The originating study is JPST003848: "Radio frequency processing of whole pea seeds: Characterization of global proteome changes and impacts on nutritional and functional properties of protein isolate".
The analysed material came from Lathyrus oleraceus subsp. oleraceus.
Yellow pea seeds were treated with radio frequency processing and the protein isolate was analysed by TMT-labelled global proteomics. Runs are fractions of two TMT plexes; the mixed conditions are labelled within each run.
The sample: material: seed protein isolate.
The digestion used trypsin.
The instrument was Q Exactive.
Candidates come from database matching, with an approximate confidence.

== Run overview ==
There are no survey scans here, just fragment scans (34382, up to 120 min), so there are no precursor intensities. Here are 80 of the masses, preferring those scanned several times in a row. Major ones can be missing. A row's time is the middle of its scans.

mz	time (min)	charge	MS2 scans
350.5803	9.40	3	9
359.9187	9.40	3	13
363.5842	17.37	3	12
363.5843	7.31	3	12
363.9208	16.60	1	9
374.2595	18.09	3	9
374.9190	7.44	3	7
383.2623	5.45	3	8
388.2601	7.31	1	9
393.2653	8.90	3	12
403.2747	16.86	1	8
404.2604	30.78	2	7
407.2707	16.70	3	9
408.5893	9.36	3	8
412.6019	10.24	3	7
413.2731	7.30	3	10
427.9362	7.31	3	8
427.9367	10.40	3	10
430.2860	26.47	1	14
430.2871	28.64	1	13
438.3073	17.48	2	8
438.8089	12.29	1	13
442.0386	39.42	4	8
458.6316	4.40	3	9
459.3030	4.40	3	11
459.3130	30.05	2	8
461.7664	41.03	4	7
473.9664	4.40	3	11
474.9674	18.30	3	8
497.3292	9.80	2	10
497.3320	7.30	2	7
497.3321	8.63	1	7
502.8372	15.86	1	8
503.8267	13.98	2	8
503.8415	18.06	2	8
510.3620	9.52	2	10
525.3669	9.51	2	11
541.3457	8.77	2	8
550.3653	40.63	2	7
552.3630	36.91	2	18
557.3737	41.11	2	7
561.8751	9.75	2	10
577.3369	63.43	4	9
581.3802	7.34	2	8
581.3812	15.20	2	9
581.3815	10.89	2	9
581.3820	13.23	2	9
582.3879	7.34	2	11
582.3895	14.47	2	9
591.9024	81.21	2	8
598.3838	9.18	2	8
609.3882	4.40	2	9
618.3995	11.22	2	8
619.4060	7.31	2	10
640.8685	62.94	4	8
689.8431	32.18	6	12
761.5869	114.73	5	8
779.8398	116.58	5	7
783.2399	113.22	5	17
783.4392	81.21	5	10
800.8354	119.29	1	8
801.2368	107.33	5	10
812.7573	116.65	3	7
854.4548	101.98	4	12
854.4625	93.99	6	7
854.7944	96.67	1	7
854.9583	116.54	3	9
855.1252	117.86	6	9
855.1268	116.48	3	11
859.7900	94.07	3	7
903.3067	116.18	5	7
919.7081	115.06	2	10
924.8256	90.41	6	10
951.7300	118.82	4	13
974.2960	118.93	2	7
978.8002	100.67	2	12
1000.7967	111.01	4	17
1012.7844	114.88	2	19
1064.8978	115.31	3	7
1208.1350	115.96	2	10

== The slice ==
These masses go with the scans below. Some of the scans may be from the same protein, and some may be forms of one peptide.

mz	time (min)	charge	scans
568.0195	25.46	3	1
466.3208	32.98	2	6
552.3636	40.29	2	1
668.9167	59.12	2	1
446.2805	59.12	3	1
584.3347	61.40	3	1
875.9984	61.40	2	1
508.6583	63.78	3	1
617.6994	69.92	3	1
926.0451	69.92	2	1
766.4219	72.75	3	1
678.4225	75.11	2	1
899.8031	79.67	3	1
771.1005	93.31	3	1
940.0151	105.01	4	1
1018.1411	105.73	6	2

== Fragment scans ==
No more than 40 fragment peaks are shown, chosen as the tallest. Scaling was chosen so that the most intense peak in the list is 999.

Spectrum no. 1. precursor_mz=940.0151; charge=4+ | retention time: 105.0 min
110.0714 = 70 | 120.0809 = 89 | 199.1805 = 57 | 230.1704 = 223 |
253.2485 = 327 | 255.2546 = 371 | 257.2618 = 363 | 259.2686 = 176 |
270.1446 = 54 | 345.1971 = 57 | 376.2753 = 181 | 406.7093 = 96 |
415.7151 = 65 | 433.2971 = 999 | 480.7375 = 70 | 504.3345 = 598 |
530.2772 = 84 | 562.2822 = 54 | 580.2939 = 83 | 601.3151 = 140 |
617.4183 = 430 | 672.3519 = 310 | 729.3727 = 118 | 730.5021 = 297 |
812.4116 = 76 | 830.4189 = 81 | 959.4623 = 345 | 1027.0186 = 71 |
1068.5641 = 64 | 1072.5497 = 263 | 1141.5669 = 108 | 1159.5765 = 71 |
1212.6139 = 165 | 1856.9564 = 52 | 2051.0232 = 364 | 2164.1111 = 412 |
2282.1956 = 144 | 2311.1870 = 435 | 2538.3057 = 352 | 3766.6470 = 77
Likeliest peptide: [TMT6plex]-DANAAGTEISALEGVVEHGLFLNMATSVIIAGK[TMT6plex] (confidence 0.99)
Source protein: ribose-5-phosphate isomerase (KIW84_030372, A0A9D4XP55)
Fragment assignments: 433.2971 [y2]; 504.3345 [y3]; 2311.1870 [b21]; 617.4183 [y4]; 2164.1111 [b20]; 2051.0232 [b19]; 2538.3057 [b23]; 959.4623 [b8]; 672.3519 [b5]; 730.5021 [y5]; 1072.5497 [b9]; 230.1704 [tag ion]; 376.2753 [y1]; 601.3151 [b4]; 729.3727 [b6]; 1141.5669 [b10-H2O]; 120.0809 [imm. F]; 530.2772 [b3]; 830.4189 [b7]; 812.4116 [b7-H2O]; 1159.5765 [b10]; 110.0714 [imm. H]; 345.1971 [b1]; 1856.9564 [b17]

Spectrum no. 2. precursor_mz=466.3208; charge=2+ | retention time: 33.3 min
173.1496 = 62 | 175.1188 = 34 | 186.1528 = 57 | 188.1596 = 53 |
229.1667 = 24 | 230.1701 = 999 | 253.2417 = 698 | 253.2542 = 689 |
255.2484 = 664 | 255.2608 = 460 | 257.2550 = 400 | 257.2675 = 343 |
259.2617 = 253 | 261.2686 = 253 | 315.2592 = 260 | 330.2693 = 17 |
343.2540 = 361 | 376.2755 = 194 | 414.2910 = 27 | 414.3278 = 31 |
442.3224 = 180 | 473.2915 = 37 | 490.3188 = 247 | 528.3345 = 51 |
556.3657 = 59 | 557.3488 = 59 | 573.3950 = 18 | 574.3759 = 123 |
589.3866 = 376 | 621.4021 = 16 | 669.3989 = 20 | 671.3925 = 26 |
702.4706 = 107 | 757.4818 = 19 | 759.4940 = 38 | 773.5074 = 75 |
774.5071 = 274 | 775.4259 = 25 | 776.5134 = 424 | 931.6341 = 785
Likeliest peptide: none found

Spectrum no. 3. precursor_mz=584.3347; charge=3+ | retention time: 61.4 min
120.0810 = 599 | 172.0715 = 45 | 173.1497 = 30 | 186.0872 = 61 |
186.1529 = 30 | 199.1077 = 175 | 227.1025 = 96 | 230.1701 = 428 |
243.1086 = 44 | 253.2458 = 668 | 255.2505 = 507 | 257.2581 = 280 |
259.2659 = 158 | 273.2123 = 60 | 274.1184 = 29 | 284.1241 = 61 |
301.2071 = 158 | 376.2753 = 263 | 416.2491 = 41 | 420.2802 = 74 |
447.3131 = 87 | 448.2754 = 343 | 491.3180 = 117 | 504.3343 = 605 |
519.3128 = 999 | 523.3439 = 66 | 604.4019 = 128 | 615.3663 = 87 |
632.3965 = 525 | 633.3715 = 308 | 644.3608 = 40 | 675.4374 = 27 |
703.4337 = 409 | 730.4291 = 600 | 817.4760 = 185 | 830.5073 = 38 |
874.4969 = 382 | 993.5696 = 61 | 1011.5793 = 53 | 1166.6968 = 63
Likeliest peptide: [TMT6plex]-AFAIANGFPEGAK[TMT6plex] (confidence 0.99)
Source protein: Gfo/Idh/MocA-like oxidoreductase N-terminal domain-containing protein (KIW84_012615, A0A9D5GWY1)
Fragment assignments: 519.3128 [b3]; 504.3343 [y3]; 730.4291 [y5]; 120.0810 [imm. F]; 632.3965 [b4]; 230.1701 [tag ion]; 703.4337 [b5]; 874.4969 [b7]; 448.2754 [b2]; 633.3715 [y4]; 376.2753 [y1]; 817.4760 [b6]; 199.1077 [int(PE-CO)]; 301.2071 [b1]; 604.4019 [a4]; 491.3180 [a3]; 227.1025 [int(PE)]; 615.3663 [y4-H2O]; 447.3131 [y2]; 420.2802 [a2]; 284.1241 [int(PEG)]; 186.0872 [int(AN)]; 273.2123 [a1]; 172.0715 [int(NG)]; 243.1086 [int(ANG)]; 675.4374 [a5]

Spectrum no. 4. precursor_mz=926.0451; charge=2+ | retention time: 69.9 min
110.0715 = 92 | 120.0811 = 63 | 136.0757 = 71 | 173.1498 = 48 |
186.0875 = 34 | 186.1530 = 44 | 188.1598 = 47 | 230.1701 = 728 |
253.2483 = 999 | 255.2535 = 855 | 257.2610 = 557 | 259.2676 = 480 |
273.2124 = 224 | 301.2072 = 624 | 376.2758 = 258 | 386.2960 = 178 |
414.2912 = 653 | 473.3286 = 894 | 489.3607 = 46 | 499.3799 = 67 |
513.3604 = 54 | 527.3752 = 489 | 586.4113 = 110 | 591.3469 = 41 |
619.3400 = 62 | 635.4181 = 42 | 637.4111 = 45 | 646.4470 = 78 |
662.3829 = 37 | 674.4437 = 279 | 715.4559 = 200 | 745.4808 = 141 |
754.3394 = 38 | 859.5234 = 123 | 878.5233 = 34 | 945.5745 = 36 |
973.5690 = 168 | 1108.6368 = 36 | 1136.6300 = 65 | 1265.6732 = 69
Likeliest peptide: [TMT6plex]-AILFANNYELPK[TMT6plex] (confidence 0.99)
Source protein: Gfo/Idh/MocA-like oxidoreductase N-terminal domain-containing protein (KIW84_012615, A0A9D5GWY1)
Fragment assignments: 473.3286 [y2]; 230.1701 [tag ion]; 414.2912 [b2]; 301.2072 [b1]; 527.3752 [b3]; 674.4437 [b4]; 376.2758 [y1]; 273.2124 [a1]; 715.4559 [y4]; 386.2960 [a2]; 973.5690 [b7]; 745.4808 [b5]; 859.5234 [b6]; 586.4113 [y3]; 646.4470 [a4]; 136.0757 [imm. Y]; 1265.6732 [b9]; 499.3799 [a3]; 1136.6300 [b8]; 120.0811 [imm. F]; 945.5745 [a7]; 1108.6368 [a8]; 186.0875 [int(AN)]; 878.5233 [y5]

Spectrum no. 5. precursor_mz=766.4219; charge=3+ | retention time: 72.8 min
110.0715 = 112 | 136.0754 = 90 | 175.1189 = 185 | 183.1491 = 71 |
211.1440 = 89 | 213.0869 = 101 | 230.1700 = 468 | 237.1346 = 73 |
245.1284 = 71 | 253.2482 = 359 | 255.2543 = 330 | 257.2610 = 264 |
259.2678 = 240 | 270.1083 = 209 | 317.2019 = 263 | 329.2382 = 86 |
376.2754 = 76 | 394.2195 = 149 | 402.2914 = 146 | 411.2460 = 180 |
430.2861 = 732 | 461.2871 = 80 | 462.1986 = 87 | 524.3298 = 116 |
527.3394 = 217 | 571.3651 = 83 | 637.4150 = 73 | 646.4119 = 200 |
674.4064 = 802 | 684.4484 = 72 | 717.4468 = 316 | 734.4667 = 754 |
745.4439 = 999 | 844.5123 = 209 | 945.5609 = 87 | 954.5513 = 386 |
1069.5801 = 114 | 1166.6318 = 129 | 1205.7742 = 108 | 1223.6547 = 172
Likeliest peptide: [TMT6plex]-SLPFAVTEGPDGYPLIHVR (confidence 0.99)
Source protein: Heat shock 70 kDa protein 14 (KIW84_058227, A0A9D4X5D0)
Fragment assignments: 745.4439 [b5]; 674.4064 [b4]; 734.4667 [y6]; 430.2861 [b2]; 230.1700 [tag ion]; 954.5513 [y8]; 717.4468 [y6-NH3]; 317.2019 [b1]; 527.3394 [b3]; 270.1083 [int(GPD)]; 844.5123 [b6]; 646.4119 [a4]; 175.1189 [y1]; 411.2460 [y3]; 1223.6547 [y11]; 394.2195 [y3-NH3]; 402.2914 [a2]; 1166.6318 [y10]; 524.3298 [y4]; 1069.5801 [y9]; 110.0715 [imm. H]; 213.0869 [int(PD)]; 136.0754 [imm. Y]; 211.1440 [int(LP)]; 945.5609 [b7]; 461.2871 [int(PLIH)]; 237.1346 [int(HV)]; 637.4150 [y5]; 183.1491 [int(LP-CO)]; 245.1284 [int(PF)]

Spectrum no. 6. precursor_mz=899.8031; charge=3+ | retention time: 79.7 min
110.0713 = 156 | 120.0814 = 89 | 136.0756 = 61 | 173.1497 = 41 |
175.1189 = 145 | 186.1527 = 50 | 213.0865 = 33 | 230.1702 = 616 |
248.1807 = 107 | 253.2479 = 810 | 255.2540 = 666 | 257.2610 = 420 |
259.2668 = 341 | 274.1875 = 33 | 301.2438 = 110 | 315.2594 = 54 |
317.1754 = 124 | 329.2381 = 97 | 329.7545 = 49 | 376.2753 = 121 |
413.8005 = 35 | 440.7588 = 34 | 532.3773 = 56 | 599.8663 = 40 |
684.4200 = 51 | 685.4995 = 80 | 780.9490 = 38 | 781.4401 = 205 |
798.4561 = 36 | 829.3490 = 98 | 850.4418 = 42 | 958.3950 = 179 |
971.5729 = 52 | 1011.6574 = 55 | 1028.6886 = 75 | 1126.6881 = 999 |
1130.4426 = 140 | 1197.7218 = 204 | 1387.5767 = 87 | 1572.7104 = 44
Likeliest peptide: [+229.1629]-VK[+229.1629]PDLDALGSLGDEGWYC[+45.9877]VR (confidence 0.90)
Source protein: Gfo/Idh/MocA-like oxidoreductase N-terminal domain-containing protein (KIW84_012615, A0A9D5GWY1)
Fragment assignments: 1126.6881 [b6]; 230.1702 [tag ion]; 1197.7218 [b7]; 958.3950 [y7]; 175.1189 [y1]; 1130.4426 [y9]; 301.2438 [a1]; 829.3490 [y6]; 329.2381 [b1]; 1387.5767 [y12]; 136.0756 [imm. Y]; 1011.6574 [b5]; 684.4200 [b9²⁺]; 274.1875 [y2]

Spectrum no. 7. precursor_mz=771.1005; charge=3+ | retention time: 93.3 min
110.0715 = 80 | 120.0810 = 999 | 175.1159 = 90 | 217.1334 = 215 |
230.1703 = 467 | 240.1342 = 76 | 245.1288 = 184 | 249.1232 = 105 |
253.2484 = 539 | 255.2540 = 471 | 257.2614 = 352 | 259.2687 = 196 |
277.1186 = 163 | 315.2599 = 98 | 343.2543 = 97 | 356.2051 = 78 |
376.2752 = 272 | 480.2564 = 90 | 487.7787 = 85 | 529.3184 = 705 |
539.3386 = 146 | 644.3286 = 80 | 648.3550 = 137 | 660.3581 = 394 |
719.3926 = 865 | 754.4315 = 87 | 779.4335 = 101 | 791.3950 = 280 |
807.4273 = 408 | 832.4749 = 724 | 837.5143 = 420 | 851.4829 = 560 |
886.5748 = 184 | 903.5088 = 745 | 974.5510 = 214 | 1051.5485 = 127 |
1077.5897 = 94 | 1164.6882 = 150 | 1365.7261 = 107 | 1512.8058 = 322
Likeliest peptide: [TMT6plex]-EAAFALAALMEIPSQYK[TMT6plex] (confidence 0.99)
Source protein: E3 ubiquitin-protein ligase rglg2 (KIW84_012113, A0A9D5GW78)
Fragment assignments: 120.0810 [imm. F]; 719.3926 [b5]; 903.5088 [b7]; 832.4749 [b6]; 851.4829 [y5]; 230.1703 [tag ion]; 660.3581 [y9-H2O²⁺]; 376.2752 [y1]; 974.5510 [b8]; 539.3386 [y2]; 648.3550 [b4]; 754.4315 [y4]

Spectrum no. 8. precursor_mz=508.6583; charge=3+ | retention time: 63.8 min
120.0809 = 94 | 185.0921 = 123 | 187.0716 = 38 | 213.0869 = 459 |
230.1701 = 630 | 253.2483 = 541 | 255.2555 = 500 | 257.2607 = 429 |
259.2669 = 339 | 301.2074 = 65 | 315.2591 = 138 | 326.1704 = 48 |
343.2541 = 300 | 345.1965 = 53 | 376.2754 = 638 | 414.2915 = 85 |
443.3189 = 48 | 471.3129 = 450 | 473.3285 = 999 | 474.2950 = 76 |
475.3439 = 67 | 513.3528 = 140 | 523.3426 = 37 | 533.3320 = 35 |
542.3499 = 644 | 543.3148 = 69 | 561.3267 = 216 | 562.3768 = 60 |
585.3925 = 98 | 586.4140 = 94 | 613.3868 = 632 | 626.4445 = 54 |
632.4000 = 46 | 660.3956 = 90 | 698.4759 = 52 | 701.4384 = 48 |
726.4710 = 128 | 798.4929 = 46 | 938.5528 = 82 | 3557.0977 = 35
Likeliest peptide: [TMT6plex]-LQAALPDLPK[TMT6plex] (confidence 0.99)
Source protein: Cyanate hydratase (CYN, A0A9D4W7E6)
Fragment assignments: 473.3285 [y2]; 542.3499 [b3]; 376.2754 [y1]; 613.3868 [b4]; 230.1701 [tag ion]; 213.0869 [int(PD)]; 471.3129 [b2]; 343.2541 [b1]; 315.2591 [a1]; 726.4710 [b5]; 185.0921 [int(PD-CO)]; 585.3925 [a4]; 586.4140 [y3]; 938.5528 [b7]; 698.4759 [a5]; 701.4384 [y4]; 443.3189 [a2]; 326.1704 [int(LPD)]; 798.4929 [y5]

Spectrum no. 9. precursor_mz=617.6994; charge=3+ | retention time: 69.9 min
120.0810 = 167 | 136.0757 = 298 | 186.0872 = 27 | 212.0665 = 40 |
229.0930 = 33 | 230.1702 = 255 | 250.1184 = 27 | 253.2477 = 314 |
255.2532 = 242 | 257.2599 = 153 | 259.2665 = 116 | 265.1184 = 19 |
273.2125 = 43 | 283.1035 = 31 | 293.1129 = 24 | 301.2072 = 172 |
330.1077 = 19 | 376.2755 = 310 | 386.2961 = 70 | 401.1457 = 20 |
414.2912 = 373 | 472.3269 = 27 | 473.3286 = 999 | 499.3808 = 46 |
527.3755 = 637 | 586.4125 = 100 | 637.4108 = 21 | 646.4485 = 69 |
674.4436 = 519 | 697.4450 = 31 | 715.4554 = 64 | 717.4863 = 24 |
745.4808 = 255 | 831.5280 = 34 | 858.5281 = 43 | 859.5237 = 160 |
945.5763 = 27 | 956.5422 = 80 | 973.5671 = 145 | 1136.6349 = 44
Same neutral mass as scan 4, at another charge and at about the same time. Shared peaks include that scan's b5, b6, b7, b8, y1, y2, y3 and y4.
Likeliest peptide: [TMT6plex]-AILFANNYELPK[TMT6plex] (confidence 0.99)
Source protein: Gfo/Idh/MocA-like oxidoreductase N-terminal domain-containing protein (KIW84_012615, A0A9D5GWY1)
Fragment assignments: 473.3286 [y2]; 527.3755 [b3]; 674.4436 [b4]; 414.2912 [b2]; 376.2755 [y1]; 136.0757 [imm. Y]; 745.4808 [b5]; 230.1702 [tag ion]; 301.2072 [b1]; 120.0810 [imm. F]; 859.5237 [b6]; 973.5671 [b7]; 586.4125 [y3]; 956.5422 [b7-NH3]; 386.2961 [a2]; 646.4485 [a4]; 715.4554 [y4]; 499.3808 [a3]; 1136.6349 [b8]; 273.2125 [a1]; 831.5280 [a6]; 229.0930 [int(NN)]; 697.4450 [y4-H2O]; 186.0872 [int(AN)]; 945.5763 [a7]; 717.4863 [a5]; 293.1129 [int(YE)]; 265.1184 [int(YE-CO)]

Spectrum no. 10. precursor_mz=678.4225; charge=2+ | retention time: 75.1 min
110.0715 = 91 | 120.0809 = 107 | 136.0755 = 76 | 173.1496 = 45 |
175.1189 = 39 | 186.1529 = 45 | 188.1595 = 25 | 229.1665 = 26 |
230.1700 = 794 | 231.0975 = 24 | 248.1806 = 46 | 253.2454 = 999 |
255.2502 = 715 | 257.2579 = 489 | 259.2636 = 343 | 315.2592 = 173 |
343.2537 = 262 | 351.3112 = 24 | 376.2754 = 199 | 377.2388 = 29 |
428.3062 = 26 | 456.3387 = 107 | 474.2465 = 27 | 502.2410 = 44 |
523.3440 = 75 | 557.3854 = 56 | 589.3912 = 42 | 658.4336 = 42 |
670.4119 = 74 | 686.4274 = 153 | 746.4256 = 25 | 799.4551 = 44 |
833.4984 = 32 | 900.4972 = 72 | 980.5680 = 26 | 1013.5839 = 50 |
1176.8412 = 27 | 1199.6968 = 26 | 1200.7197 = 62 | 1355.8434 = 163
Likeliest peptide: [TMT6plex]-ILTEFFK[TMT6plex] (confidence 0.99)
Source protein: Heat shock 70 kDa protein 14 (KIW84_058227, A0A9D4X5D0)
Fragment assignments: 230.1700 [tag ion]; 343.2537 [b1]; 376.2754 [y1]; 315.2592 [a1]; 686.4274 [b4]; 120.0809 [imm. F]; 456.3387 [b2]; 523.3440 [y2]; 670.4119 [y3]; 900.4972 [y5]; 557.3854 [b3]; 1013.5839 [y6]; 799.4551 [y4]; 658.4336 [a4]; 833.4984 [b5]; 980.5680 [b6]

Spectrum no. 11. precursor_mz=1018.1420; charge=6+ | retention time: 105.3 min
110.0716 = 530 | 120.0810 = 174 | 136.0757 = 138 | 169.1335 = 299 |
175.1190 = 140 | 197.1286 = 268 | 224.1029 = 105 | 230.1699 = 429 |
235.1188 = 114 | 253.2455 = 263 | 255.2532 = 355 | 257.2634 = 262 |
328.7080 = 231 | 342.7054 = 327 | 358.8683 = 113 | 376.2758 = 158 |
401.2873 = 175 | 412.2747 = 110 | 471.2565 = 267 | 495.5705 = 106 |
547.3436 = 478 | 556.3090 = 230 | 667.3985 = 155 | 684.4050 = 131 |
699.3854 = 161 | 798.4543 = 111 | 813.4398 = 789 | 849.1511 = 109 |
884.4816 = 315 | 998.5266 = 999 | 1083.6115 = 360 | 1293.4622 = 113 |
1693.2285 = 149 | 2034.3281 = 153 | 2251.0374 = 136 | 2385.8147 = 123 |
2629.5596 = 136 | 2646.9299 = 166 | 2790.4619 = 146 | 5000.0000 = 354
Likeliest peptide: not identified

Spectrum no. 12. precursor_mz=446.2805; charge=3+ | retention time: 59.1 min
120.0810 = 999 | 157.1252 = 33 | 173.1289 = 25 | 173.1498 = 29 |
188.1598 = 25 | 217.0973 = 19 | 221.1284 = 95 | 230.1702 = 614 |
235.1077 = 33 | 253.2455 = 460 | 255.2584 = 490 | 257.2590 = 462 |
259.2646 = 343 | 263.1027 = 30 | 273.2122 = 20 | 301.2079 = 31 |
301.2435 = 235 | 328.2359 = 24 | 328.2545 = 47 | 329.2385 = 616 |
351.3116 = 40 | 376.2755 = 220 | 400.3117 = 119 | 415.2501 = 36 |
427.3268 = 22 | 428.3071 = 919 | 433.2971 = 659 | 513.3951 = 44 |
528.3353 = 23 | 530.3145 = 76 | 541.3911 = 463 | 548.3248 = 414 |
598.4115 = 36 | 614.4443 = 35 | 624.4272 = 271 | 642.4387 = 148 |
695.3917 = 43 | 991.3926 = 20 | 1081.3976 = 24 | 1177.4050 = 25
Likeliest peptide: [TMT6plex]-VVLTFDGK[TMT6plex] (confidence 0.99)
Source protein: Cyanate hydratase (CYN, A0A9D4W7E6)
Fragment assignments: 120.0810 [imm. F]; 428.3071 [b2]; 433.2971 [y2]; 329.2385 [b1]; 230.1702 [tag ion]; 541.3911 [b3]; 548.3248 [y3]; 624.4272 [b4-H2O]; 301.2435 [a1]; 376.2755 [y1]; 642.4387 [b4]; 400.3117 [a2]; 530.3145 [y3-H2O]; 513.3951 [a3]; 695.3917 [y4]; 614.4443 [a4]; 235.1077 [int(FD-CO)]; 263.1027 [int(FD)]

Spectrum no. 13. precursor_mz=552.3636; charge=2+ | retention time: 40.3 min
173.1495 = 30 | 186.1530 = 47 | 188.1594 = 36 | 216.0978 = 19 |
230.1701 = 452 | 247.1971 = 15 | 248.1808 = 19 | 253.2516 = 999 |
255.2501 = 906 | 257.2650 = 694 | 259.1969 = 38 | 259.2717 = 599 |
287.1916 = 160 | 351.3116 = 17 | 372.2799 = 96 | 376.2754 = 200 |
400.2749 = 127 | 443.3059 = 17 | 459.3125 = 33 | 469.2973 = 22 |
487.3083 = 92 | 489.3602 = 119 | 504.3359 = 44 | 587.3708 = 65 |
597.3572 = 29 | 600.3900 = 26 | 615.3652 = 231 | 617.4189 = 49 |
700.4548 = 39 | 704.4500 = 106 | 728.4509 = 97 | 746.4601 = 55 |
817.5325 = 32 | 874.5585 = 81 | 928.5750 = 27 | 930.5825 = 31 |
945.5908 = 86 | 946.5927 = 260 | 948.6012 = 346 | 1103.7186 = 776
Likeliest peptide: [TMT6plex]-GLSGALK[TMT6plex] (confidence 0.99)
Source protein: ESCRT II complex subunit Dot2 (KIW84_064123, A0A9D5A896)
Fragment assignments: 1103.7186 [precursor]; 230.1701 [tag ion]; 615.3652 [b5]; 376.2754 [y1]; 287.1916 [b1]; 400.2749 [b2]; 489.3602 [y2]; 704.4500 [y5]; 728.4509 [b6]; 372.2799 [a2]; 487.3083 [b3]; 587.3708 [a5]; 617.4189 [y4]; 700.4548 [a6]; 259.1969 [a1]; 459.3125 [a3]; 817.5325 [y6]; 597.3572 [b5-H2O]; 600.3900 [y4-NH3]; 469.2973 [b3-H2O]; 216.0978 [int(SGA)]

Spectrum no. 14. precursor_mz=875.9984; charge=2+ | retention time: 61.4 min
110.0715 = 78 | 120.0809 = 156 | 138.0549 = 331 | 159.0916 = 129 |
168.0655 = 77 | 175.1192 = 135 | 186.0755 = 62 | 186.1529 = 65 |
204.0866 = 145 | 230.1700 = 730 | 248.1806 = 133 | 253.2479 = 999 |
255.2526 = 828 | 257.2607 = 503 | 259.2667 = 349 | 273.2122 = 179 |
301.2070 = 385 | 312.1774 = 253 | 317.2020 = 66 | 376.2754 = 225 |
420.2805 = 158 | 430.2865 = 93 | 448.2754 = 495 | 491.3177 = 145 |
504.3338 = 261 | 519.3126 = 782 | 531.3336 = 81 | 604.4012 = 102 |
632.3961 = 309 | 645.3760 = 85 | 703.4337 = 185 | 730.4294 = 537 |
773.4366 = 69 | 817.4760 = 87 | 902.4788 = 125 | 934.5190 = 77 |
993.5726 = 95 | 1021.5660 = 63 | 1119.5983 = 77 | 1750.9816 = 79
The same neutral mass as scan 3, at another charge and at about the same time. Recurring here: that scan's b2, b3, b4, b5, b6, y1, y3 and y5.
Likeliest peptide: [TMT6plex]-AFAIANGFPEGAK[TMT6plex] (confidence 0.99)
Source protein: Gfo/Idh/MocA-like oxidoreductase N-terminal domain-containing protein (KIW84_012615, A0A9D5GWY1)
Fragment assignments: 519.3126 [b3]; 230.1700 [tag ion]; 730.4294 [y5]; 448.2754 [b2]; 301.2070 [b1]; 632.3961 [b4]; 504.3338 [y3]; 376.2754 [y1]; 703.4337 [b5]; 273.2122 [a1]; 420.2805 [a2]; 120.0809 [imm. F]; 491.3177 [a3]; 604.4012 [a4]; 993.5726 [a8]; 430.2865 [y2-NH3]; 817.4760 [b6]; 1750.9816 [precursor]; 934.5190 [y7]; 1119.5983 [y9]; 1021.5660 [b8]

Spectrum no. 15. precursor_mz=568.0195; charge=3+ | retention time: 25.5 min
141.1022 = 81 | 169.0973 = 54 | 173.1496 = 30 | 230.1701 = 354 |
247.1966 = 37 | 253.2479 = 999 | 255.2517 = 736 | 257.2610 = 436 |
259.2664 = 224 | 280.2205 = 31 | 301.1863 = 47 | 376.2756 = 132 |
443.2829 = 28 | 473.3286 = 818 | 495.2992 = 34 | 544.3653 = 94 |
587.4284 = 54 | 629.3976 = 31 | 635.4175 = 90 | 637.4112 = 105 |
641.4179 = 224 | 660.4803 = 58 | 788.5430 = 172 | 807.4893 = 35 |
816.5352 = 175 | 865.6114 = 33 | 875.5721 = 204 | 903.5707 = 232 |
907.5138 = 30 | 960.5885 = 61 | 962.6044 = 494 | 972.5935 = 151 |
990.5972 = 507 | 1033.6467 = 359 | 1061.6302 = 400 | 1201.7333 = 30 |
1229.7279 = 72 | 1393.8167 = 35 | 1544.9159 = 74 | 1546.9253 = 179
Likeliest peptide: [TMT6plex]-K[TMT6plex]TQSSAPAPK[TMT6plex] (confidence 0.99)
Source protein: Histone H2A (KIW84_057372, A0A9D4X302)
Fragment assignments: 473.3286 [y2]; 990.5972 [b5]; 962.6044 [a5]; 1061.6302 [b6]; 1033.6467 [a6]; 230.1701 [tag ion]; 903.5707 [b4]; 641.4179 [y4]; 875.5721 [a4]; 816.5352 [b3]; 788.5430 [a3]; 972.5935 [b5-H2O]; 376.2756 [y1]; 544.3653 [y3]; 1229.7279 [b8]; 660.4803 [a2]; 587.4284 [b1]; 1201.7333 [a8]; 443.2829 [b4-H2O²⁺]

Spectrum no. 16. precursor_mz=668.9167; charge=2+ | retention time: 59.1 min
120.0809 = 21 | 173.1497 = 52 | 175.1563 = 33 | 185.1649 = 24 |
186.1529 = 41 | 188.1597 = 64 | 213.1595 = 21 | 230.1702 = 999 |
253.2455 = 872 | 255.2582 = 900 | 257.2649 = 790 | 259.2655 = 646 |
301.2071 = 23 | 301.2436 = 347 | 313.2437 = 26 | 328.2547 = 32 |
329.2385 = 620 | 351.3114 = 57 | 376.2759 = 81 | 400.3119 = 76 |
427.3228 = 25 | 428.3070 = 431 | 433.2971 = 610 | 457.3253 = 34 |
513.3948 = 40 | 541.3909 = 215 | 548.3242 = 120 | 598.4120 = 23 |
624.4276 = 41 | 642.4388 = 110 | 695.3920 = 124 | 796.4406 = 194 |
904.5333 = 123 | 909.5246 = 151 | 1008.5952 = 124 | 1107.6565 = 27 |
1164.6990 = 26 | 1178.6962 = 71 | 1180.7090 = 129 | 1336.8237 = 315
The same neutral mass as scan 12, at another charge and at about the same time. Shared peaks include that scan's b1, b2, b3, b4, y1, y2, y3 and y4.
Likeliest peptide: [TMT6plex]-VVLTFDGK[TMT6plex] (confidence 0.99)
Source protein: Cyanate hydratase (CYN, A0A9D4W7E6)
Fragment assignments: 230.1702 [tag ion]; 329.2385 [b1]; 433.2971 [y2]; 428.3070 [b2]; 301.2436 [a1]; 1336.8237 [precursor]; 541.3909 [b3]; 796.4406 [y5]; 909.5246 [y6]; 695.3920 [y4]; 1008.5952 [y7]; 904.5333 [b6]; 548.3242 [y3]; 642.4388 [b4]; 376.2759 [y1]; 400.3119 [a2]; 624.4276 [b4-H2O]; 513.3948 [a3]; 120.0809 [imm. F]

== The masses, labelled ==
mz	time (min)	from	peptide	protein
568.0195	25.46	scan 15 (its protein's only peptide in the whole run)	[TMT6plex]-K[TMT6plex]TQSSAPAPK[TMT6plex]	Histone H2A (A0A9D4X302) (rests on one peptide)
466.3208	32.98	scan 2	unknown	-
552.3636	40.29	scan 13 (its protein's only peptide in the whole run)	[TMT6plex]-GLSGALK[TMT6plex]	ESCRT II complex subunit Dot2 (A0A9D5A896) (rests on one peptide)
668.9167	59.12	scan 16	[TMT6plex]-VVLTFDGK[TMT6plex]	CYN
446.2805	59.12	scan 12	[TMT6plex]-VVLTFDGK[TMT6plex]	CYN
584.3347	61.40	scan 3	[TMT6plex]-AFAIANGFPEGAK[TMT6plex]	Gfo/Idh/MocA-like oxidoreductase N-terminal domain-containing protein (A0A9D5GWY1)
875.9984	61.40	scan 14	[TMT6plex]-AFAIANGFPEGAK[TMT6plex]	Gfo/Idh/MocA-like oxidoreductase N-terminal domain-containing protein (A0A9D5GWY1)
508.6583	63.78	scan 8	[TMT6plex]-LQAALPDLPK[TMT6plex]	CYN
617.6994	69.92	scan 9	[TMT6plex]-AILFANNYELPK[TMT6plex]	Gfo/Idh/MocA-like oxidoreductase N-terminal domain-containing protein (A0A9D5GWY1)
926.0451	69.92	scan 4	[TMT6plex]-AILFANNYELPK[TMT6plex]	Gfo/Idh/MocA-like oxidoreductase N-terminal domain-containing protein (A0A9D5GWY1)
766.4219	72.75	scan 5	[TMT6plex]-SLPFAVTEGPDGYPLIHVR	Heat shock 70 kDa protein 14 (A0A9D4X5D0)
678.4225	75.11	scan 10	[TMT6plex]-ILTEFFK[TMT6plex]	Heat shock 70 kDa protein 14 (A0A9D4X5D0)
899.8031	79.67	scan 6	[+229.1629]-VK[+229.1629]PDLDALGSLGDEGWYC[+45.9877]VR	Gfo/Idh/MocA-like oxidoreductase N-terminal domain-containing protein (A0A9D5GWY1)
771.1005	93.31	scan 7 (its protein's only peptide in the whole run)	[TMT6plex]-EAAFALAALMEIPSQYK[TMT6plex]	E3 ubiquitin-protein ligase rglg2 (A0A9D5GW78) (rests on one peptide)
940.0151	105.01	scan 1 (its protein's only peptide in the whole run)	[TMT6plex]-DANAAGTEISALEGVVEHGLFLNMATSVIIAGK[TMT6plex]	ribose-5-phosphate isomerase (A0A9D4XP55) (rests on one peptide)
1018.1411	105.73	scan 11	unknown	-

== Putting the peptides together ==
- Scans 3, 4, 6, 9 and 14: 3 peptides of Gfo/Idh/MocA-like oxidoreductase N-terminal domain-containing protein (KIW84_012615, A0A9D5GWY1). These scans cover residues 46-58 and 175-206 of its 361 residues.
- Scans 5 and 10: 2 peptides of Heat shock 70 kDa protein 14 (KIW84_058227, A0A9D4X5D0). These scans cover residues 86-104 and 350-356 of its 865 residues.
- Scans 8, 12 and 16: 2 peptides of Cyanate hydratase (CYN, A0A9D4W7E6). These scans cover residues 55-64 and 136-143 of its 165 residues.